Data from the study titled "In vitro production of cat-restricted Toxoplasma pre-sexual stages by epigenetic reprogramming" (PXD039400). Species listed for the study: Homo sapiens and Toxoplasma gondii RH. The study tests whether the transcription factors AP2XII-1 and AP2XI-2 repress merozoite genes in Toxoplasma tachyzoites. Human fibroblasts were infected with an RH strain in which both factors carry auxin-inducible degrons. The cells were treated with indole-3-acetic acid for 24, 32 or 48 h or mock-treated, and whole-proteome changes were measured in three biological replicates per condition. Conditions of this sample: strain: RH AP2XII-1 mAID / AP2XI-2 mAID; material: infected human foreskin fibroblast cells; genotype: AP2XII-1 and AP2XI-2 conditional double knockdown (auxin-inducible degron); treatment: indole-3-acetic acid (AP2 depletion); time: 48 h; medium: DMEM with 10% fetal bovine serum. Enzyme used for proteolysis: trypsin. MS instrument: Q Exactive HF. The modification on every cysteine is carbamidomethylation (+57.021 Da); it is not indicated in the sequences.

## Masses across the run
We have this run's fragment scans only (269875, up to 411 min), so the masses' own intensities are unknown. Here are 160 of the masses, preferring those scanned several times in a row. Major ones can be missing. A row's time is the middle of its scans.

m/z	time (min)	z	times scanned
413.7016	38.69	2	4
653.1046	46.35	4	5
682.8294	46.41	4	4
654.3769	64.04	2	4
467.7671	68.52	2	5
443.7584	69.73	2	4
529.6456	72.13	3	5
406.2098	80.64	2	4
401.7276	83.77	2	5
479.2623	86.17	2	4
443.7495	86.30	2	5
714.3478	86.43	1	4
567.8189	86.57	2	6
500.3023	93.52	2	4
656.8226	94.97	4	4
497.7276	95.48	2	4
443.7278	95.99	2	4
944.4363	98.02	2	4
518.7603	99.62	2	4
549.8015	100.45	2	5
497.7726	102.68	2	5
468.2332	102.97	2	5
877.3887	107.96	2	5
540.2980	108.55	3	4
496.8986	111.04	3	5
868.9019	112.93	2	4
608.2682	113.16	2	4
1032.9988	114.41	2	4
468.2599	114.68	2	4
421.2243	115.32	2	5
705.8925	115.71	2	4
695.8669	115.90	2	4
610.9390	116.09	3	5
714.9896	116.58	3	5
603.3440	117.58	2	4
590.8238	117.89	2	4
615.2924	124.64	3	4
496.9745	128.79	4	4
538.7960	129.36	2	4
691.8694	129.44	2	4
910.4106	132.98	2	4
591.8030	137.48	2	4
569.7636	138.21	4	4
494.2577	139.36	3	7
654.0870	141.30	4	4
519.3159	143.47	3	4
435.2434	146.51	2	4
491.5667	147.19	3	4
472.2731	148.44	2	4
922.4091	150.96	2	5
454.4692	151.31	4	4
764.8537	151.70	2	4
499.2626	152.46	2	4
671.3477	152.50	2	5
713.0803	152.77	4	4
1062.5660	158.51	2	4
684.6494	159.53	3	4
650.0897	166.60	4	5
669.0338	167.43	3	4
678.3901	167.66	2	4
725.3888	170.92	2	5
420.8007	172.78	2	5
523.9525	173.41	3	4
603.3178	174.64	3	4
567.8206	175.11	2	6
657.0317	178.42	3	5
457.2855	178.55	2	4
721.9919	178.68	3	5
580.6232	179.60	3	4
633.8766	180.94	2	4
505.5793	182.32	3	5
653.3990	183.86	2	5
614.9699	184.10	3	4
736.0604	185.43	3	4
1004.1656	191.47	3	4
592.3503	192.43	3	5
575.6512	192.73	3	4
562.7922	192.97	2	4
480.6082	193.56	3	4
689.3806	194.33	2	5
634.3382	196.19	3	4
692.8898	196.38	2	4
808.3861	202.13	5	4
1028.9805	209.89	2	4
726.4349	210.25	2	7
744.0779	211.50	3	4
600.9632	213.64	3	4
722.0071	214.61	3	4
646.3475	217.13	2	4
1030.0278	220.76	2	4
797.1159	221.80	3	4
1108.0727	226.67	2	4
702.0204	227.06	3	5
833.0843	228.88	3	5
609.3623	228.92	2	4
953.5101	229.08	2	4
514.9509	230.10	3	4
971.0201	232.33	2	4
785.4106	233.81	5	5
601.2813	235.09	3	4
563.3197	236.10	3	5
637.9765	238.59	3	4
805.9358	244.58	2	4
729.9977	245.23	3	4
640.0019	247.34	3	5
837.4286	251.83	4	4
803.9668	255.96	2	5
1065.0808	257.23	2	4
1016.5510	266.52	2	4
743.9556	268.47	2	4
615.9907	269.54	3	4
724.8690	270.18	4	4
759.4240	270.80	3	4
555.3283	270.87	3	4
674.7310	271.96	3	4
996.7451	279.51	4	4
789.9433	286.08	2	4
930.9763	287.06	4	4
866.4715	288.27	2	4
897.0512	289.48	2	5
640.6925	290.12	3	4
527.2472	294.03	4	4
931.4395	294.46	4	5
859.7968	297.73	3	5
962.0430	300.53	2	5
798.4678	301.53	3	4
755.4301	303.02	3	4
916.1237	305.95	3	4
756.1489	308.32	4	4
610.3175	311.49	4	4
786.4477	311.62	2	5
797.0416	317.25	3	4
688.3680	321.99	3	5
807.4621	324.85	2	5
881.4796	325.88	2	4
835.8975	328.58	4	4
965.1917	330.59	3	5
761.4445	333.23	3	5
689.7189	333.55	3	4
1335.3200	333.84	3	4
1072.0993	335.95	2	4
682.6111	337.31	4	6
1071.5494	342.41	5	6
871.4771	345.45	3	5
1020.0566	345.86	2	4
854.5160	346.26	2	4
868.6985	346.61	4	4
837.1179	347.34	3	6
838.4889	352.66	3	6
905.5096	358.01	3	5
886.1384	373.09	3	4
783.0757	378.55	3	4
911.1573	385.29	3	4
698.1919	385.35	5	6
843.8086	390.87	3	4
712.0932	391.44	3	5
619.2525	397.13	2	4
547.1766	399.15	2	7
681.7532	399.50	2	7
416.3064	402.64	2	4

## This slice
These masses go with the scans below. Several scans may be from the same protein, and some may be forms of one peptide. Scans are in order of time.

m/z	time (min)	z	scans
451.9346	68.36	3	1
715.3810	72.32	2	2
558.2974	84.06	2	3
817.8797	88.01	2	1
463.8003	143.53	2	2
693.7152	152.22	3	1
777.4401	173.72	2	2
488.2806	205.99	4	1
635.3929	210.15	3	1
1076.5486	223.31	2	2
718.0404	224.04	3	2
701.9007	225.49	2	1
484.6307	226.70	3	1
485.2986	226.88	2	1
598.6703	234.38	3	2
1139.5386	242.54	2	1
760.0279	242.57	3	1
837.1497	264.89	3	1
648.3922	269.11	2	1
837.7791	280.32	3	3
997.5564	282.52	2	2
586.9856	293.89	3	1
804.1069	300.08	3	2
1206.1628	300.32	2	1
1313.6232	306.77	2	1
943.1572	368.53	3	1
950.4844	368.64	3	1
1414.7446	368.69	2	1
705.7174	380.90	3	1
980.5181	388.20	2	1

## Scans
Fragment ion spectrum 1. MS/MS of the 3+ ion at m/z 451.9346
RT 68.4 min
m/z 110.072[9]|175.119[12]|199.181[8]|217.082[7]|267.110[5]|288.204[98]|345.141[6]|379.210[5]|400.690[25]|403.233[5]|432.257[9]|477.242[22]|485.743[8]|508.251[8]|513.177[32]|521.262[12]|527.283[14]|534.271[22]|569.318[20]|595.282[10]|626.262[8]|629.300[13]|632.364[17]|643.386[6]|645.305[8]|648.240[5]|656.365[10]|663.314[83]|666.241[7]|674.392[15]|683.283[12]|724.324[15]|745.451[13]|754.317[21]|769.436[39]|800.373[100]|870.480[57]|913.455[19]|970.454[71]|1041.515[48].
Putative peptide: IIGTVTSLHVSAR - probable
Protein: Putative GCN1 (TGRH88_075740, A0A7J6K2U3, Toxoplasma gondii)
Identified fragments: 110.07 imm(H), 175.12 y1, 199.18 a2, 432.26 y4, 527.28 y10-NH3++, 569.32 y5, 769.44 y7, 870.48 y8

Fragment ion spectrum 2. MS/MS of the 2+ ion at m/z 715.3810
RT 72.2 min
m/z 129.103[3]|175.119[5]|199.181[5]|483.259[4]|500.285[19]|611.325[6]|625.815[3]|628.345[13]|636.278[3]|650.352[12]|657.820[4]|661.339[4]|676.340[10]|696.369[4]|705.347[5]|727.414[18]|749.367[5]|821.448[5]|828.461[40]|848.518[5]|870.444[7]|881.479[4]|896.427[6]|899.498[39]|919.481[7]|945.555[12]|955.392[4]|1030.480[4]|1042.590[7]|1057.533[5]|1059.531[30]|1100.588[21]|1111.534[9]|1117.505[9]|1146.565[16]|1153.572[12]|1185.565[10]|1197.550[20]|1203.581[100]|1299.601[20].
Putative peptide: LLGSCATVQPLDR - secure
Protein: Putative GCN1 (TGRH88_075740, A0A7J6K2U3, Toxoplasma gondii)
Identified fragments: 175.12 y1, 199.18 a2, 483.26 y4-NH3, 500.29 y4, 628.35 y5, 727.41 y6, 828.46 y7, 899.50 y8, 1059.53 y9, 1146.57 y10, 1185.57 y11-H2O, 1203.58 y11

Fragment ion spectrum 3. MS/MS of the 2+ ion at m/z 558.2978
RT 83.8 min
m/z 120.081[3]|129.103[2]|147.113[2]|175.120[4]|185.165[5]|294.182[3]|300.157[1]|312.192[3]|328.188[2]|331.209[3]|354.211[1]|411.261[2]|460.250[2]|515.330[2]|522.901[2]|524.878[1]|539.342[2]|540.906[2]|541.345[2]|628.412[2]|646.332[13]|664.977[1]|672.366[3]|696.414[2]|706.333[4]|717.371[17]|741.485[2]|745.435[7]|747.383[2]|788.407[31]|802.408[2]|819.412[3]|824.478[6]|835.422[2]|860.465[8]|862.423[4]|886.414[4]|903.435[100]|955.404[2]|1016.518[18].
Putative peptide: VLDAAWEGVR - secure
Protein: Putative GCN1 (TGRH88_075740, A0A7J6K2U3, Toxoplasma gondii)
Identified fragments: 175.12 y1, 185.17 a2, 300.16 internal LDA, 328.19 b3, 331.21 y3, 460.25 y4, 646.33 y5, 717.37 y6, 788.41 y7, 886.41 y8-NH3, 903.44 y8, 1016.52 y9

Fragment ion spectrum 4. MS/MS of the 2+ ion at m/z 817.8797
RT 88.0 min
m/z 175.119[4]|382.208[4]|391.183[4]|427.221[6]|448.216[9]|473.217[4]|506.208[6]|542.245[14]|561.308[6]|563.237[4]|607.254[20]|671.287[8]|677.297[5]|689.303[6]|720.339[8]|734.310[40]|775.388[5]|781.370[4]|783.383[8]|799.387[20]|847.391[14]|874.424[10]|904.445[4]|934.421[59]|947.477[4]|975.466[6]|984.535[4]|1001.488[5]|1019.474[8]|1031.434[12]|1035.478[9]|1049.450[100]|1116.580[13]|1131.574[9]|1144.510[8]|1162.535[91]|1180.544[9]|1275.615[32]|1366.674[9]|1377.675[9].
Putative peptide: AAGCLIDSLGNDASDR - secure
Protein: Putative GCN1 (TGRH88_075740, A0A7J6K2U3, Toxoplasma gondii)
Identified fragments: 175.12 y1, 448.22 y4, 473.22 b5, 563.24 y5, 734.31 y7, 847.39 y8, 934.42 y9, 1031.43 y10-H2O, 1049.45 y10, 1144.51 y11-H2O, 1162.54 y11, 1275.62 y12

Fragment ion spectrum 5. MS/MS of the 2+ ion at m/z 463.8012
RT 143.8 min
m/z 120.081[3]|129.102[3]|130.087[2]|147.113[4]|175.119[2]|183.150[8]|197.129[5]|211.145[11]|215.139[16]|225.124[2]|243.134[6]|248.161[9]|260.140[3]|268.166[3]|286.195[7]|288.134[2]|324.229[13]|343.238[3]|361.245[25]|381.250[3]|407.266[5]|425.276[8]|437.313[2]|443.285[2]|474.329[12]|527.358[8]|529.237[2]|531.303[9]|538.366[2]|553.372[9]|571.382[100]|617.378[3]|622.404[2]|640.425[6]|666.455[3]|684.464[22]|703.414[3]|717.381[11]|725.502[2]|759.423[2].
Putative peptide: ELLPILTK - secure
Protein: Putative GCN1 (TGRH88_075740, A0A7J6K2U3, Toxoplasma gondii)
Identified fragments: 129.10 y1-H2O, 130.09 y1-NH3, 147.11 y1, 183.15 internal LP-CO, 211.15 internal LP, 215.14 a2, 225.12 b2-H2O, 243.13 b2, 248.16 y2, 286.20 y5++, 324.23 internal LLP, 343.24 y3-H2O, 361.25 y3, 425.28 internal PILT, 437.31 internal LLPI, 474.33 y4, 553.37 y5-H2O, 571.38 y5, 666.46 y6-H2O, 684.46 y6

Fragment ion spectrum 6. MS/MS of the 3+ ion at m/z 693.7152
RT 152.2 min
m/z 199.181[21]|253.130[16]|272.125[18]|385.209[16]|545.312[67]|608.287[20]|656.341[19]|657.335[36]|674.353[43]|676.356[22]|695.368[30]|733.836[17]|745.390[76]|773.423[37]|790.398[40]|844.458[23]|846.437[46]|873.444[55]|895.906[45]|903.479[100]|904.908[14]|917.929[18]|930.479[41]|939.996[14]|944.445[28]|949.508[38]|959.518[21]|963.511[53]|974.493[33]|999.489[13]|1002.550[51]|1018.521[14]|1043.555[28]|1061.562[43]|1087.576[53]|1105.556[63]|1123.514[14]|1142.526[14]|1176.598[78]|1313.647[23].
Putative peptide: ALQQLVLHASSSAVEPMAVK - probable
Protein: Putative GCN1 (TGRH88_075740, A0A7J6K2U3, Toxoplasma gondii)
Identified fragments: 545.31 y5, 656.34 y6-H2O, 657.34 y13++, 674.35 y6, 773.42 y7, 844.46 y8, 873.44 b17-NH3++, 1018.52 y10, 1105.56 y11, 1176.60 y12, 1313.65 y13
Apparently also in the isolation window: GVDLVLNSLAEEK (2+), giving 272.13 b3, 385.21 b4, 790.40 y7, 903.48 y8, 1002.55 y9

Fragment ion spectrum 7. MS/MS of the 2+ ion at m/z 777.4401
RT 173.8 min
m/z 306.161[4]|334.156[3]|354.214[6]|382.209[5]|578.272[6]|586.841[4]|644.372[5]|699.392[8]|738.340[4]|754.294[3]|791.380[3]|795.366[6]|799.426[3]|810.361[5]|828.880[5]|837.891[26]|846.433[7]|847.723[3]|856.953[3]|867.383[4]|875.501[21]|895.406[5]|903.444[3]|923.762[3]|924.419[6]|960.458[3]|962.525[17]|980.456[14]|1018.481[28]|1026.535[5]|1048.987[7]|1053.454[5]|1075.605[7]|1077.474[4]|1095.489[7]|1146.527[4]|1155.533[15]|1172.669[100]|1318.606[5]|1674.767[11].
Putative peptide: VGPGAPLSPSAFVNLK - probable
Protein: Putative GCN1 (TGRH88_075740, A0A7J6K2U3, Toxoplasma gondii)
Identified fragments: 354.21 a5, 382.21 b5, 586.84 y11++, 699.39 y14++, 875.50 y8, 962.53 y9, 1075.61 y10, 1172.67 y11
Apparently also in the isolation window: FWEVISDEHGIDPTGTYHGDSDLQLDR (4+), giving 334.16 b2, 644.37 y5, 846.43 y7, 1018.48 y9, 1155.53 y10, 1318.61 y11, 1674.77 y15

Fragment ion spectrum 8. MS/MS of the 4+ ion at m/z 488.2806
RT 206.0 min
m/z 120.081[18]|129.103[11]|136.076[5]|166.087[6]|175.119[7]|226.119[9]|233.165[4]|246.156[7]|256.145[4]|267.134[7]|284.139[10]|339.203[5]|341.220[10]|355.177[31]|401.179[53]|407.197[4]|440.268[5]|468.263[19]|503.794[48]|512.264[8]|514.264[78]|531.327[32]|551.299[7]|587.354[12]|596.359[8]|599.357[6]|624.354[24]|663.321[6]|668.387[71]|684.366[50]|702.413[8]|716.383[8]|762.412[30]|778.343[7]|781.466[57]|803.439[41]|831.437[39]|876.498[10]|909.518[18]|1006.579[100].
Putative peptide: REDLIGFIPQIHGSVLR - secure
Protein: Putative GCN1 (TGRH88_075740, A0A7J6K2U3, Toxoplasma gondii)
Identified fragments: 120.08 imm(F), 175.12 y1, 226.12 internal PQ, 339.20 internal IPQ, 401.18 b3, 503.79 y9++, 514.26 b4, 531.33 y5, 668.39 y6, 684.37 b6, 781.47 y7, 803.44 a7, 831.44 b7, 909.52 y8, 1006.58 y9

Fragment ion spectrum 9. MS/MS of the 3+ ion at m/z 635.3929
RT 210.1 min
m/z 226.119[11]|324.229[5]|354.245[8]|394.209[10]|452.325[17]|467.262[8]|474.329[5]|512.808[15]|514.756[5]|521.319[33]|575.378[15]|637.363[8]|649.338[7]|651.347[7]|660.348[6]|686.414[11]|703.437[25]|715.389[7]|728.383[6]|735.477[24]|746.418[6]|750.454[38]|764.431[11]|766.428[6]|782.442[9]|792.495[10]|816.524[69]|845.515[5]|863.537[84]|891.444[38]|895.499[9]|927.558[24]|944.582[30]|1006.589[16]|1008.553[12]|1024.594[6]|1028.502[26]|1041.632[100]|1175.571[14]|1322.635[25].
Putative peptide: AGPSVKPLLPQLQTTLLK - secure
Protein: Putative GCN1 (TGRH88_075740, A0A7J6K2U3, Toxoplasma gondii)
Identified fragments: 226.12 b3, 324.23 internal PLL, 394.21 b5-H2O, 452.33 internal KPLL, 467.26 internal PQLQ, 474.33 y4, 512.81 y9-NH3++, 521.32 y9++, 575.38 y5, 637.36 b7, 686.41 y6-NH3, 703.44 y6, 750.45 b8, 816.52 y7, 863.54 b9, 927.56 y8-NH3, 944.58 y8, 1041.63 y9

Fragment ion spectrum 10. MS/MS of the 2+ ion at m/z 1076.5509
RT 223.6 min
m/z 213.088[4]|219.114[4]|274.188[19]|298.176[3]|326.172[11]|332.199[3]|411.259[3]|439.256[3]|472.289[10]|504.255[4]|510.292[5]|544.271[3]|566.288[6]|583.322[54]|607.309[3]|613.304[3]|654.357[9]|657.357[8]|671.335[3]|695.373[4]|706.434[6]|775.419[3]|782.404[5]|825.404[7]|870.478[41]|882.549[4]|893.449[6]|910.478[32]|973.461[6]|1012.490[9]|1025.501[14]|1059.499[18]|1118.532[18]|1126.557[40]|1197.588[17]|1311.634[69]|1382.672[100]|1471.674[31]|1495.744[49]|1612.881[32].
Putative peptide: AFLPDILANATDQQAPPDVR - probable
Protein: Putative GCN1 (TGRH88_075740, A0A7J6K2U3, Toxoplasma gondii)
Identified fragments: 213.09 internal PD, 219.11 b2, 274.19 y2, 326.17 internal LPD, 332.20 b3, 439.26 internal LPDI, 510.29 internal PDILA, 544.27 b5, 566.29 y5-NH3, 583.32 y5, 654.36 y6, 657.36 b6, 893.45 y8-NH3, 910.48 y8, 1025.50 y9, 1126.56 y10, 1197.59 y11, 1311.63 y12, 1382.67 y13, 1495.74 y14

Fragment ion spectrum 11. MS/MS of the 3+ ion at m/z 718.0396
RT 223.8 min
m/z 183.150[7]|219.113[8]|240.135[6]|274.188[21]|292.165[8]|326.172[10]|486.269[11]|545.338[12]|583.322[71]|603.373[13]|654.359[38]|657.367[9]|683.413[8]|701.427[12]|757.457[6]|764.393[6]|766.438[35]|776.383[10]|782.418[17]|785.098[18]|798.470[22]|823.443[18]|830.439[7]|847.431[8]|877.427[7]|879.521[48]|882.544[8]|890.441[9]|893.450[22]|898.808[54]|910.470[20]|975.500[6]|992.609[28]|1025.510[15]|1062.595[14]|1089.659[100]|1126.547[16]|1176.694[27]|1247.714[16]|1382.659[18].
Same neutral mass as scan 10, at another charge and at about the same time. Recurring here: that scan's b6, y2, y5, y6, y8, y9, y10 and y13.
Putative peptide: AFLPDILANATDQQAPPDVR - secure
Protein: Putative GCN1 (TGRH88_075740, A0A7J6K2U3, Toxoplasma gondii)
Identified fragments: 219.11 b2, 274.19 y2, 292.17 y5++, 326.17 internal LPD, 486.27 y4, 583.32 y5, 654.36 y6, 657.37 b6, 782.42 y7, 893.45 y8-NH3, 910.47 y8, 1025.51 y9, 1126.55 y10, 1382.66 y13

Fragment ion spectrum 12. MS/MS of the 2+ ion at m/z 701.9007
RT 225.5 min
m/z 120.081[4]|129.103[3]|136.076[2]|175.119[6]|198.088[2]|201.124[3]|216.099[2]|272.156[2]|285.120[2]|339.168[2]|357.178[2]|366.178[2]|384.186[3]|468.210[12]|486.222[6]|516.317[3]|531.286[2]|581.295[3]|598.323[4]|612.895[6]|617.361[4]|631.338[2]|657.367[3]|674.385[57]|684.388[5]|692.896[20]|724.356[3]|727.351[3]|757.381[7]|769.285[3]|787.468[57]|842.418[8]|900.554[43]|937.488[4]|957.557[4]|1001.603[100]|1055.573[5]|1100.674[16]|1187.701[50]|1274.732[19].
Putative peptide: QSSVTLIGTLLDR - secure
Protein: Putative GCN1 (TGRH88_075740, A0A7J6K2U3, Toxoplasma gondii)
Identified fragments: 175.12 y1, 198.09 b2-H2O, 201.12 internal VT, 216.10 b2, 285.12 b3-H2O, 384.19 b4-H2O, 486.22 b5-NH3, 516.32 y4, 598.32 b6-H2O, 617.36 y5, 674.39 y6, 692.90 parent-H2O++, 787.47 y7, 900.55 y8, 1001.60 y9, 1100.67 y10, 1187.70 y11, 1274.73 y12

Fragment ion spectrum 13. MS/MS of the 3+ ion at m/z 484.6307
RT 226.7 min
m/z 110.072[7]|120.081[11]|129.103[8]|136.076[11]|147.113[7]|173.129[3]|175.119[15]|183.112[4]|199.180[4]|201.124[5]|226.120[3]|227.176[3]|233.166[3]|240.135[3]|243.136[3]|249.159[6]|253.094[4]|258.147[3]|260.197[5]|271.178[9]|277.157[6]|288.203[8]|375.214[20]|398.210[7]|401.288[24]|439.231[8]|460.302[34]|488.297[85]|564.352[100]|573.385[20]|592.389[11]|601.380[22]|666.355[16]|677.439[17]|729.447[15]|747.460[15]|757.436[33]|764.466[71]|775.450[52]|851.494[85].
Putative peptide: RAFILSSLYIIR - secure
Protein: Putative GCN1 (TGRH88_075740, A0A7J6K2U3, Toxoplasma gondii)
Identified fragments: 120.08 imm(F), 136.08 imm(Y), 173.13 internal LS-CO, 175.12 y1, 183.11 internal LS-H2O, 199.18 internal IL-CO, 201.12 internal LS, 227.18 internal IL, 249.16 internal LY-CO, 271.18 y2-NH3, 277.16 internal LY, 288.20 y2, 375.21 b3, 401.29 y3, 460.30 a4, 488.30 b4, 564.35 y4, 573.39 a5, 601.38 b5, 677.44 y5, 757.44 b7-H2O, 764.47 y6, 775.45 b7, 851.49 y7

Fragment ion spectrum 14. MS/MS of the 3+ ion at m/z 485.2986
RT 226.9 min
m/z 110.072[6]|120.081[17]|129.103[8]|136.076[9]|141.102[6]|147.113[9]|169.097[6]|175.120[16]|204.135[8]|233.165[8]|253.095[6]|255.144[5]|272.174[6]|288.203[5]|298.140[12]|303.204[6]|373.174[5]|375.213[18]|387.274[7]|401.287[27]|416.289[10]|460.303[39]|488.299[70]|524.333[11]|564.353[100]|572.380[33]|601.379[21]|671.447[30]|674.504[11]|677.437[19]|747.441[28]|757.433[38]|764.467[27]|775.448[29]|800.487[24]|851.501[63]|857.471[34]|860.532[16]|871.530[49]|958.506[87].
Putative peptide: RAFILSSLYIIR via the M+2 peak - secure
Protein: Putative GCN1 (TGRH88_075740, A0A7J6K2U3, Toxoplasma gondii)
Identified fragments: 120.08 imm(F), 136.08 imm(Y), 175.12 y1, 288.20 y2, 375.21 b3, 401.29 y3, 460.30 a4, 488.30 b4, 564.35 y4, 601.38 b5, 677.44 y5, 747.44 y6-NH3, 757.43 b7-H2O, 764.47 y6, 775.45 b7, 851.50 y7

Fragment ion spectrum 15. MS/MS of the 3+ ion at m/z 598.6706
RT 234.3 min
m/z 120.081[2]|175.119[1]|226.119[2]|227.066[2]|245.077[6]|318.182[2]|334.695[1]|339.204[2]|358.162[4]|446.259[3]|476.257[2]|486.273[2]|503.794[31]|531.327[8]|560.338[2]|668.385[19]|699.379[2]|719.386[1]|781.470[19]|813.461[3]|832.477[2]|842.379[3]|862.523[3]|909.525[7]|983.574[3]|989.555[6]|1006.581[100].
Against scan 8, this peptide measures about 156.10 Da lighter. The peaks in common include that scan's y1, y5, y6, y7, y8, y9 and y9++. Moved by the same mass: that scan's b3 to 245.08 (b2 here), b4 to 358.16 (b3 here).
Putative peptide: EDLIGFIPQIHGSVLR - secure
Protein: Putative GCN1 (TGRH88_075740, A0A7J6K2U3, Toxoplasma gondii)
Identified fragments: 120.08 imm(F), 175.12 y1, 226.12 internal PQ, 227.07 b2-H2O, 245.08 b2, 318.18 internal IGF, 334.70 y6++, 339.20 internal IPQ, 358.16 b3, 446.26 y8-H2O++, 486.27 internal FIPQ, 503.79 y9++, 531.33 y5, 560.34 y10++, 668.39 y6, 781.47 y7, 909.53 y8, 989.56 y9-NH3, 1006.58 y9

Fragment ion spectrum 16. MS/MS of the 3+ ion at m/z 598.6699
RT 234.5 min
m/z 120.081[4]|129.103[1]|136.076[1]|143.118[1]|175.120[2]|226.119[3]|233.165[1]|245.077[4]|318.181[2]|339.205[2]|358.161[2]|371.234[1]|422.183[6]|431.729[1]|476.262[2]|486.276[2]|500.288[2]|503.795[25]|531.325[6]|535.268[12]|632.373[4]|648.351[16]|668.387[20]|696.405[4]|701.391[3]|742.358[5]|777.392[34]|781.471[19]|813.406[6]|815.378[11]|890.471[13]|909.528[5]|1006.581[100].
The same precursor as scan 15 and at about the same time. Recurring here: scan 15's b3, y1, y5, y6, y7, y8, y9 and y9++.
Putative peptide: EDLIGFIPQIHGSVLR - secure
Protein: Putative GCN1 (TGRH88_075740, A0A7J6K2U3, Toxoplasma gondii)
Identified fragments: 120.08 imm(F), 175.12 y1, 226.12 internal PQ, 245.08 b2, 318.18 internal IGF, 339.21 internal IPQ, 358.16 b3, 476.26 internal PQIH, 486.28 internal FIPQ, 503.80 y9++, 531.33 y5, 668.39 y6, 781.47 y7, 909.53 y8, 1006.58 y9

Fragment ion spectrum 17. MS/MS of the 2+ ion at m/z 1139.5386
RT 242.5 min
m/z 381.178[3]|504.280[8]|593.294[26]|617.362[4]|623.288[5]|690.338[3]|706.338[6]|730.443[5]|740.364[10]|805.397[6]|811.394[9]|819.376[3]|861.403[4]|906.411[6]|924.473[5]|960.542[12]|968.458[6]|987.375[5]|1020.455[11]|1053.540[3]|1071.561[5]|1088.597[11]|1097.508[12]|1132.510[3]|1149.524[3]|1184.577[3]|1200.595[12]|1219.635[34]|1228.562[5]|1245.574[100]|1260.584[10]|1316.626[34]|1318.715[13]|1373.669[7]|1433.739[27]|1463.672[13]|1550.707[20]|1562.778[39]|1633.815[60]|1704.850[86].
Putative peptide: GCAEGVAAEDVMQTEILSLER - secure
Protein: Putative GCN1 (TGRH88_075740, A0A7J6K2U3, Toxoplasma gondii)
Identified fragments: 504.28 y4, 617.36 y5, 730.44 y6, 960.54 y8, 1071.56 y9-NH3, 1088.60 y9, 1219.64 y10, 1318.72 y11, 1433.74 y12, 1562.78 y13, 1633.82 y14, 1704.85 y15

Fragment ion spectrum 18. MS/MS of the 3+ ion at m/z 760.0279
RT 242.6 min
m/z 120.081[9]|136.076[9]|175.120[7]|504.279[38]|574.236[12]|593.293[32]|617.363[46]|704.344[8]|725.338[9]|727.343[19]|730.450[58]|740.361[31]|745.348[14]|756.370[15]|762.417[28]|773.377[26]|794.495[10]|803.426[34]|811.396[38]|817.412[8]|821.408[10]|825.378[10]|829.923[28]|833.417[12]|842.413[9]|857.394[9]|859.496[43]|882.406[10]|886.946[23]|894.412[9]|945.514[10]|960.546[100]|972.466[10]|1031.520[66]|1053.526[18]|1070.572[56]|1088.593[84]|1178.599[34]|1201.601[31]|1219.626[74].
The same neutral mass as scan 17, at another charge and at about the same time. Shared peaks include scan 17's y4, y5, y6, y8, y9 and y10.
Putative peptide: GCAEGVAAEDVMQTEILSLER - secure
Protein: Putative GCN1 (TGRH88_075740, A0A7J6K2U3, Toxoplasma gondii)
Identified fragments: 175.12 y1, 504.28 y4, 574.24 b6, 617.36 y5, 730.45 y6, 773.38 y13-NH3++, 817.41 y14++, 859.50 y7, 960.55 y8, 1070.57 y9-H2O, 1088.59 y9, 1219.63 y10

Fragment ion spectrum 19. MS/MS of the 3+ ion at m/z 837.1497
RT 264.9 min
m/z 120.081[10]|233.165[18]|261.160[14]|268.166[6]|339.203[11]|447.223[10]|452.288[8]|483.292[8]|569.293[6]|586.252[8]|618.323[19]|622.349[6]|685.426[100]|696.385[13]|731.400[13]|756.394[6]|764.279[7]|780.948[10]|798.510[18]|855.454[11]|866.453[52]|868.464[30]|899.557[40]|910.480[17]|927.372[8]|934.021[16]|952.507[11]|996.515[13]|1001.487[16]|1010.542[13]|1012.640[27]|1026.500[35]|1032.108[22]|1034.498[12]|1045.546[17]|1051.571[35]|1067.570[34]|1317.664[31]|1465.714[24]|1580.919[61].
Putative peptide: FLADPVTGKPVGSEVLTLPGLAISK - probable
Protein: Putative GCN1 (TGRH88_075740, A0A7J6K2U3, Toxoplasma gondii)
Identified fragments: 120.08 imm(F), 233.17 a2, 261.16 b2, 268.17 internal LPG, 339.20 internal PGLA, 447.22 b4, 452.29 internal PGLAI, 483.29 internal PVTGK, 569.29 internal PVGSEV, 685.43 y7, 798.51 y8, 899.56 y9, 1012.64 y10, 1032.11 y21++, 1580.92 y16

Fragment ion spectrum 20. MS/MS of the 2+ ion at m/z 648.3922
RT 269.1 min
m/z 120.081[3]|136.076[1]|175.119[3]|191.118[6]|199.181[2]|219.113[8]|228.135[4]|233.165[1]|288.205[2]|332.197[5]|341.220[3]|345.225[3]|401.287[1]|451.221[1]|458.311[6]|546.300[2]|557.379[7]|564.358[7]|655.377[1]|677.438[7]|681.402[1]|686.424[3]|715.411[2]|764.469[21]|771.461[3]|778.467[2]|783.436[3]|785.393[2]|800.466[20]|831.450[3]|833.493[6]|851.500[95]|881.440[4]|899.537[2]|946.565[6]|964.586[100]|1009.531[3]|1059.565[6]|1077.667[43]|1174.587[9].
Relative to scan 13, this peptide measures about 156.10 Da lighter. Recurring here: scan 13's y1, y2, y3, y4, y5, y6 and y7. Shifted by that mass: scan 13's b3 to 219.11 (b2 here), b4 to 332.20 (b3 here).
Putative peptide: AFILSSLYIIR - secure
Protein: Putative GCN1 (TGRH88_075740, A0A7J6K2U3, Toxoplasma gondii)
Identified fragments: 120.08 imm(F), 136.08 imm(Y), 175.12 y1, 191.12 a2, 219.11 b2, 288.21 y2, 332.20 b3, 401.29 y3, 451.22 internal SSLY, 564.36 y4, 677.44 y5, 764.47 y6, 833.49 y7-H2O, 851.50 y7, 964.59 y8, 1077.67 y9

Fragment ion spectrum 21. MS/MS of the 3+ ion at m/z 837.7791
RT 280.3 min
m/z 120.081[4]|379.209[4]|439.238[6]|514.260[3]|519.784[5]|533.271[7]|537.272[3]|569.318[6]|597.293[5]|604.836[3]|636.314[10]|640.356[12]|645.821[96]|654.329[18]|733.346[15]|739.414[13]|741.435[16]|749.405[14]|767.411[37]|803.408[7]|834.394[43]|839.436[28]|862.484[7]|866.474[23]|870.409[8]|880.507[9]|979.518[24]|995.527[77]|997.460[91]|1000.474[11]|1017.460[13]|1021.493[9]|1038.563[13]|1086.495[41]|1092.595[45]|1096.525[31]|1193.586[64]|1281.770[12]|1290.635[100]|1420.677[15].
Putative peptide: ILPPMLSQLVEPPVYTTEQAER - probable
Protein: Putative GCN1 (TGRH88_075740, A0A7J6K2U3, Toxoplasma gondii)
Identified fragments: 439.24 internal LPPM, 597.29 y10++, 645.82 y11++, 654.33 internal PPMLSQ, 733.35 y6, 834.39 y7, 862.48 b8-H2O, 880.51 b8, 997.46 y8, 1096.53 y9, 1193.59 y10, 1290.64 y11

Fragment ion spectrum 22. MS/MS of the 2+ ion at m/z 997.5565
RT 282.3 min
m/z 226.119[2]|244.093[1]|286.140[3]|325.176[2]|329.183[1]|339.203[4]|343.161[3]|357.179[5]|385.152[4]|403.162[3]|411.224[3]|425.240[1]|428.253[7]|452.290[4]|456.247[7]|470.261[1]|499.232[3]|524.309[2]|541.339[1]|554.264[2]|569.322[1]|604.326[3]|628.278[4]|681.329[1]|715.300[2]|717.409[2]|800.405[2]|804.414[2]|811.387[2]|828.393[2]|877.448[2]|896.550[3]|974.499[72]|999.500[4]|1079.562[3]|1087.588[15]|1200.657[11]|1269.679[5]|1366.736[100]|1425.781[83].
Putative peptide: LGDAVLPQLLPCLQESLK - secure
Protein: Putative GCN1 (TGRH88_075740, A0A7J6K2U3, Toxoplasma gondii)
Identified fragments: 226.12 internal PQ, 244.09 internal GDA, 286.14 b3, 329.18 a4, 339.20 internal LPQ, 343.16 internal GDAV, 357.18 b4, 428.25 a5, 452.29 internal LPQL, 456.25 b5, 499.23 internal PCLQ, 541.34 a6, 569.32 b6, 604.33 y5, 628.28 internal PCLQE, 717.41 y6, 877.45 y7, 974.50 y8, 1087.59 y9, 1200.66 y10, 1425.78 y12

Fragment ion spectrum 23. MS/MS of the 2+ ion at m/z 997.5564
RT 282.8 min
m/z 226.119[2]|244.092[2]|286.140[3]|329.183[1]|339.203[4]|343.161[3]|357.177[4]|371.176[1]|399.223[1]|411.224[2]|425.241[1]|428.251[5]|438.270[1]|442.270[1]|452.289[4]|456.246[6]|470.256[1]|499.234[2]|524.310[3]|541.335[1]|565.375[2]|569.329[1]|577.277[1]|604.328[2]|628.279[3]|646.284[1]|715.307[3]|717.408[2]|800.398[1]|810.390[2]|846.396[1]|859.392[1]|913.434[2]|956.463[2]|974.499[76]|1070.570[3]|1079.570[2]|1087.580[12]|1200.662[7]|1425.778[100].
Same precursor as scan 22. The peaks in common include scan 22's b5, b6, y5, y6, y8, y9, y10 and y12.
Putative peptide: LGDAVLPQLLPCLQESLK - secure
Protein: Putative GCN1 (TGRH88_075740, A0A7J6K2U3, Toxoplasma gondii)
Identified fragments: 226.12 internal PQ, 244.09 internal GDA, 286.14 b3, 329.18 a4, 339.20 internal LPQ, 343.16 internal GDAV, 357.18 b4, 371.18 internal LPC, 399.22 internal DAVL, 428.25 a5, 438.27 internal VLPQ, 452.29 internal LPQL, 456.25 b5, 499.23 internal PCLQ, 541.34 a6, 569.33 b6, 604.33 y5, 628.28 internal PCLQE, 715.31 internal PCLQES, 717.41 y6, 974.50 y8, 1087.58 y9, 1200.66 y10, 1425.78 y12

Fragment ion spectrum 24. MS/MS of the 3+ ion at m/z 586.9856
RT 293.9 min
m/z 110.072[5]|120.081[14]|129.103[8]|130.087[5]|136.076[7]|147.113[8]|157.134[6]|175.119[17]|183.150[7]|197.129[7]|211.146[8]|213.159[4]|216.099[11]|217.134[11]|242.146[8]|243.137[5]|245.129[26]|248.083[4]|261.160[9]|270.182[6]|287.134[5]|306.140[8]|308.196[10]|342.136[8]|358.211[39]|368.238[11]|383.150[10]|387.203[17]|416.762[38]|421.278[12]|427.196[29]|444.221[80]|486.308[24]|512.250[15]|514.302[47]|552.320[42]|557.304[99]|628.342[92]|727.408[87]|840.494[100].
Putative peptide: SGAAFGLSEVLVALGPDR - secure
Protein: Putative GCN1 (TGRH88_075740, A0A7J6K2U3, Toxoplasma gondii)
Identified fragments: 120.08 imm(F), 175.12 y1, 213.16 internal VL, 216.10 b3, 287.13 b4, 387.20 y3, 427.20 y4-NH3, 444.22 y4, 557.30 y5, 628.34 y6, 727.41 y7, 840.49 y8

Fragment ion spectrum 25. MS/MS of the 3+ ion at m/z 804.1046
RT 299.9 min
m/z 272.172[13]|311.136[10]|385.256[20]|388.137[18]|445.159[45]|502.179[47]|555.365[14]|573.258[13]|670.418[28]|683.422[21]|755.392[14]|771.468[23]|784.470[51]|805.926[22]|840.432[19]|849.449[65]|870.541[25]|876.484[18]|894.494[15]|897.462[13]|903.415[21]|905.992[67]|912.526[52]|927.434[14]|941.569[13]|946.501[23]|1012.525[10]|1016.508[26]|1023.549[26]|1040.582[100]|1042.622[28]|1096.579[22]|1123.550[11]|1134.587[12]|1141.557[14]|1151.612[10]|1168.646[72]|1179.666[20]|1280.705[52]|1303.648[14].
Putative peptide: EAQLQGFELLLQQQTQAVLPR - probable
Protein: Putative GCN1 (TGRH88_075740, A0A7J6K2U3, Toxoplasma gondii)
Identified fragments: 272.17 y2, 311.14 b3-H2O, 385.26 y3, 555.37 y5, 683.42 y6, 784.47 y7, 903.42 b8, 912.53 y8, 1016.51 b9, 1023.55 y9-NH3, 1040.58 y9, 1151.61 y10-NH3, 1168.65 y10

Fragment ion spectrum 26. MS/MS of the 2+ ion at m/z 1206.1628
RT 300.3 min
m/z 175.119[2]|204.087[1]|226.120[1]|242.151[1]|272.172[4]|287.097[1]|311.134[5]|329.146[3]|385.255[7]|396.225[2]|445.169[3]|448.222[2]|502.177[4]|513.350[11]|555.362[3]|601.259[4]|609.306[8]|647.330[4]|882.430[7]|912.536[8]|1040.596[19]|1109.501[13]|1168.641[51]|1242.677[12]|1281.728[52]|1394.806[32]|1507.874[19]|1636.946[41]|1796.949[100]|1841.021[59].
Putative peptide: EAQLQGFELLLQQQTQAVLPR via the M+1 peak - secure
Protein: Putative GCN1 (TGRH88_075740, A0A7J6K2U3, Toxoplasma gondii)
Identified fragments: 175.12 y1, 242.15 internal QL, 272.17 y2, 311.13 b3-H2O, 329.15 b3, 385.26 y3, 555.36 y5, 609.31 b6-H2O, 912.54 y8, 1040.60 y9, 1168.64 y10, 1242.68 b11, 1281.73 y11, 1394.81 y12, 1507.87 y13, 1636.95 y14, 1841.02 y16

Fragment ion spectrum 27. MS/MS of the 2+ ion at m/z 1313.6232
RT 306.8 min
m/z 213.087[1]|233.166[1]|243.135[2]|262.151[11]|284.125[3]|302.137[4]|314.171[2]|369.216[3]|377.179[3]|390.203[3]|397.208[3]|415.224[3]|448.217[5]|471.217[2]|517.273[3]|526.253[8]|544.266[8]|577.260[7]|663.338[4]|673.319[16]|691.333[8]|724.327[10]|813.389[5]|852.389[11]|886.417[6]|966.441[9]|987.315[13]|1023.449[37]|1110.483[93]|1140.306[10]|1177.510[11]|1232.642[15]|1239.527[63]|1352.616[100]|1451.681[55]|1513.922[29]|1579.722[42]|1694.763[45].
Putative peptide: ETALEFLQDQVLESGNQFEADSR - secure
Protein: Putative GCN1 (TGRH88_075740, A0A7J6K2U3, Toxoplasma gondii)
Identified fragments: 213.09 b2-H2O, 243.14 internal LE, 262.15 y2, 284.13 b3-H2O, 302.14 b3, 314.17 internal ALE, 377.18 y3, 390.20 internal LEF, 397.21 b4-H2O, 415.22 b4, 448.22 y4, 526.25 b5-H2O, 544.27 b5, 577.26 y5, 663.34 a6, 673.32 b6-H2O, 691.33 b6, 724.33 y6, 852.39 y7, 966.44 y8, 1023.45 y9, 1110.48 y10, 1239.53 y11, 1352.62 y12, 1451.68 y13, 1579.72 y14, 1694.76 y15

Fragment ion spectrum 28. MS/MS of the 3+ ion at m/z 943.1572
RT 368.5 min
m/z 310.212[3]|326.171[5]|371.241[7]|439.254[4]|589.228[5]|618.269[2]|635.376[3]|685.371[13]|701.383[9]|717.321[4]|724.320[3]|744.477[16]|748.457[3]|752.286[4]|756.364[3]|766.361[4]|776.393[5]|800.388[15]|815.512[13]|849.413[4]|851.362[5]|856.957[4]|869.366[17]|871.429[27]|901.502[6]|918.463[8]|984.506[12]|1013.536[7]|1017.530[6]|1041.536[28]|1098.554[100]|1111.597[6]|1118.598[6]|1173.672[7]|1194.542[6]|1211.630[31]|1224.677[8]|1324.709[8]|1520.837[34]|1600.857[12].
Putative peptide: ESFQDYVPEVLPVLLGGLADNAEPVR - probable
Protein: Putative GCN1 (TGRH88_075740, A0A7J6K2U3, Toxoplasma gondii)
Identified fragments: 310.21 internal VLP, 326.17 internal VPE, 371.24 y3, 439.25 internal PEVL, 589.23 b5-H2O, 635.38 internal PEVLPV, 685.37 y6, 752.29 b6-H2O, 800.39 y7, 851.36 b7-H2O, 869.37 b7, 871.43 y8, 984.51 y9, 1041.54 y10, 1098.55 y11, 1194.54 b10, 1211.63 y12, 1324.71 y13, 1520.84 y15

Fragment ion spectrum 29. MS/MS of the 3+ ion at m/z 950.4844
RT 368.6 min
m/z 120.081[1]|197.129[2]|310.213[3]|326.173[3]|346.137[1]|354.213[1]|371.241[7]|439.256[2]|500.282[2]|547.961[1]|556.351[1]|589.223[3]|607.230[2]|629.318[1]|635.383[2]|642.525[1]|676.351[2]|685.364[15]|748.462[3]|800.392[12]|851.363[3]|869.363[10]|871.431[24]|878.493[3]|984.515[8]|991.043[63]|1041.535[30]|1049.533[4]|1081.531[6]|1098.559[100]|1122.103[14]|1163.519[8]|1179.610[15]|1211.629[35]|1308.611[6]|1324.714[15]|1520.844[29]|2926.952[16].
Compared with scan 28, this peptide measures about 21.98 Da heavier. Recurring here: scan 28's y7, y8, y9, y10, y11, y12, y13 and y15.
Putative peptide: ESFQDYVPEVLPVLLGGLADNAEPVR with a sodium ion in place of a proton (+21.982 Da) (unlocalised) - probable
Protein: Putative GCN1 (TGRH88_075740, A0A7J6K2U3, Toxoplasma gondii)
Identified fragments: 120.08 imm(F), 197.13 internal VP, 310.21 internal VLP, 326.17 internal EPV, 346.14 b3-H2O, 354.21 y3-NH3, 371.24 y3, 500.28 y4, 589.22 b5-H2O, 607.23 b5, 685.36 y6, 800.39 y7, 851.36 b7-H2O, 869.36 b7, 871.43 y8, 984.52 y9, 991.04 y19++, 1041.54 y10, 1081.53 y11-NH3, 1098.56 y11, 1122.10 y21++, 1179.61 y22++, 1211.63 y12, 1324.71 y13, 1520.84 y15

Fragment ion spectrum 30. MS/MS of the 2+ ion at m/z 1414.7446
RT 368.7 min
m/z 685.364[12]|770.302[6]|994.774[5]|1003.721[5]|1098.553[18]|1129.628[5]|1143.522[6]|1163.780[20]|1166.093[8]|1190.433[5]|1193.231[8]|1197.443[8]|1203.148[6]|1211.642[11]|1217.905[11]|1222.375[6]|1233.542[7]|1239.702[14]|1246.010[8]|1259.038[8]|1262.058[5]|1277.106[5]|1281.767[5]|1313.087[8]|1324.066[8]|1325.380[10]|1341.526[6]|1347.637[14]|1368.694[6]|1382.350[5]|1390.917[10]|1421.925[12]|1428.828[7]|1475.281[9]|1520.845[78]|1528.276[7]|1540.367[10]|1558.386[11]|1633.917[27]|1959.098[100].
Putative peptide: ESFQDYVPEVLPVLLGGLADNAEPVR via the M+1 peak - probable
Protein: Putative GCN1 (TGRH88_075740, A0A7J6K2U3, Toxoplasma gondii)
Identified fragments: 685.36 y6, 770.30 b6, 1098.55 y11, 1211.64 y12, 1520.85 y15, 1633.92 y16, 1959.10 y19

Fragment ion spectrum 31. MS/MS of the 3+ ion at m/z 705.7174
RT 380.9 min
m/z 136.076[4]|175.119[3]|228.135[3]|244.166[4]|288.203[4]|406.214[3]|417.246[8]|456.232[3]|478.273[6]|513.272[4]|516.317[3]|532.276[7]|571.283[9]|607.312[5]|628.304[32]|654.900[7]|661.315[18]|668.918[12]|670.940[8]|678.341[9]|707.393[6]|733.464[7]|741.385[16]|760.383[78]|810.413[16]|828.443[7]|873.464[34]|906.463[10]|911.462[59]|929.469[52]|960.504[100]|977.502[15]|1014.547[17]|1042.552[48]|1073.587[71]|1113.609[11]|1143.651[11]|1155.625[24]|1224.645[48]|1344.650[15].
Putative peptide: RLDADGISTLLSIVEDELR - secure
Protein: Putative GCN1 (TGRH88_075740, A0A7J6K2U3, Toxoplasma gondii)
Identified fragments: 175.12 y1, 288.20 y2, 417.25 y3, 456.23 b9-H2O++, 513.27 b10-NH3++, 532.28 y4, 571.28 b5, 628.30 b6, 661.32 y5, 741.39 b7, 760.38 y6, 810.41 b8-H2O, 873.46 y7, 911.46 b9-H2O, 929.47 b9, 960.50 y8, 1042.55 b10, 1073.59 y9, 1155.63 b11

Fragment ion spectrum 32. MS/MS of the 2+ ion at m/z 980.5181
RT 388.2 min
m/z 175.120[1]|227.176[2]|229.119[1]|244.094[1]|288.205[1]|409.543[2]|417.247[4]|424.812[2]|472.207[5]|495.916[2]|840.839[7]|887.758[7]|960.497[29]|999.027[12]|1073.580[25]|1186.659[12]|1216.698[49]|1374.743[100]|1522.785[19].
Putative peptide: LDADGISTLLSIVEDELR via the M+1 peak - secure
Protein: Putative GCN1 (TGRH88_075740, A0A7J6K2U3, Toxoplasma gondii)
Identified fragments: 175.12 y1, 227.18 internal LL, 229.12 b2, 244.09 internal ADG, 288.21 y2, 417.25 y3, 472.21 b5, 960.50 y8, 1073.58 y9, 1186.66 y10, 1374.74 y12

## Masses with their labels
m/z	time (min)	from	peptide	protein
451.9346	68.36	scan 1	IIGTVTSLHVSAR	Putative GCN1 (A0A7J6K2U3)
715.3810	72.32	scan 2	LLGSCATVQPLDR	Putative GCN1 (A0A7J6K2U3)
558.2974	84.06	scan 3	VLDAAWEGVR	Putative GCN1 (A0A7J6K2U3)
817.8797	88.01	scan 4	AAGCLIDSLGNDASDR	Putative GCN1 (A0A7J6K2U3)
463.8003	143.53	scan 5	ELLPILTK	Putative GCN1 (A0A7J6K2U3)
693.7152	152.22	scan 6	ALQQLVLHASSSAVEPMAVK	Putative GCN1 (A0A7J6K2U3)
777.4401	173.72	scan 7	VGPGAPLSPSAFVNLK	Putative GCN1 (A0A7J6K2U3)
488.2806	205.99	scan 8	REDLIGFIPQIHGSVLR	Putative GCN1 (A0A7J6K2U3)
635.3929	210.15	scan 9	AGPSVKPLLPQLQTTLLK	Putative GCN1 (A0A7J6K2U3)
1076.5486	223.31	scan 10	AFLPDILANATDQQAPPDVR	Putative GCN1 (A0A7J6K2U3)
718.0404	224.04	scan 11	AFLPDILANATDQQAPPDVR	Putative GCN1 (A0A7J6K2U3)
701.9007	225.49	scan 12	QSSVTLIGTLLDR	Putative GCN1 (A0A7J6K2U3)
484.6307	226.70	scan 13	RAFILSSLYIIR	Putative GCN1 (A0A7J6K2U3)
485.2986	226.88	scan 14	RAFILSSLYIIR via the M+2 peak	Putative GCN1 (A0A7J6K2U3)
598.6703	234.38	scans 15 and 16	EDLIGFIPQIHGSVLR	Putative GCN1 (A0A7J6K2U3)
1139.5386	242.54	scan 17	GCAEGVAAEDVMQTEILSLER	Putative GCN1 (A0A7J6K2U3)
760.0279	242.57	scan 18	GCAEGVAAEDVMQTEILSLER	Putative GCN1 (A0A7J6K2U3)
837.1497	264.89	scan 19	FLADPVTGKPVGSEVLTLPGLAISK	Putative GCN1 (A0A7J6K2U3)
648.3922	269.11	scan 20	AFILSSLYIIR	Putative GCN1 (A0A7J6K2U3)
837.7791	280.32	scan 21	ILPPMLSQLVEPPVYTTEQAER	Putative GCN1 (A0A7J6K2U3)
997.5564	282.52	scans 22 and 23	LGDAVLPQLLPCLQESLK	Putative GCN1 (A0A7J6K2U3)
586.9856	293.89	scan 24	SGAAFGLSEVLVALGPDR	Putative GCN1 (A0A7J6K2U3)
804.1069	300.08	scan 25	EAQLQGFELLLQQQTQAVLPR	Putative GCN1 (A0A7J6K2U3)
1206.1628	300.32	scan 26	EAQLQGFELLLQQQTQAVLPR via the M+1 peak	Putative GCN1 (A0A7J6K2U3)
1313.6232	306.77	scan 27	ETALEFLQDQVLESGNQFEADSR	Putative GCN1 (A0A7J6K2U3)
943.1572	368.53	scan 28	ESFQDYVPEVLPVLLGGLADNAEPVR	Putative GCN1 (A0A7J6K2U3)
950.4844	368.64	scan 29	ESFQDYVPEVLPVLLGGLADNAEPVR with a sodium ion in place of a proton (+21.982 Da) (unlocalised)	Putative GCN1 (A0A7J6K2U3)
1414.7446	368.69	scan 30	ESFQDYVPEVLPVLLGGLADNAEPVR via the M+1 peak	Putative GCN1 (A0A7J6K2U3)
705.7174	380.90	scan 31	RLDADGISTLLSIVEDELR	Putative GCN1 (A0A7J6K2U3)
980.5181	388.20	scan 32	LDADGISTLLSIVEDELR via the M+1 peak	Putative GCN1 (A0A7J6K2U3)

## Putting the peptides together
- Scans 1, 2, 3, 4, 5, 6, 7, 8, 9, 10, 11, 12, 13, 14, 15, 16, 17, 18, 19, 20, 21, 22, 23, 24, 25, 26, 27, 28, 29, 30, 31 and 32: 24 peptides of Putative GCN1 (TGRH88_075740, A0A7J6K2U3, Toxoplasma gondii). These scans cover residues 2275-2292, 2295-2314, 2330-2355, 2394-2406, 2410-2442, 2470-2477, 2510-2527, 2582-2619, 2626-2646, 2665-2677, 2721-2739, 2796-2811, 2892-2933, 2995-3014, 3046-3063, 3079-3091, 3141-3150 and 3176-3198 of its 3416 residues.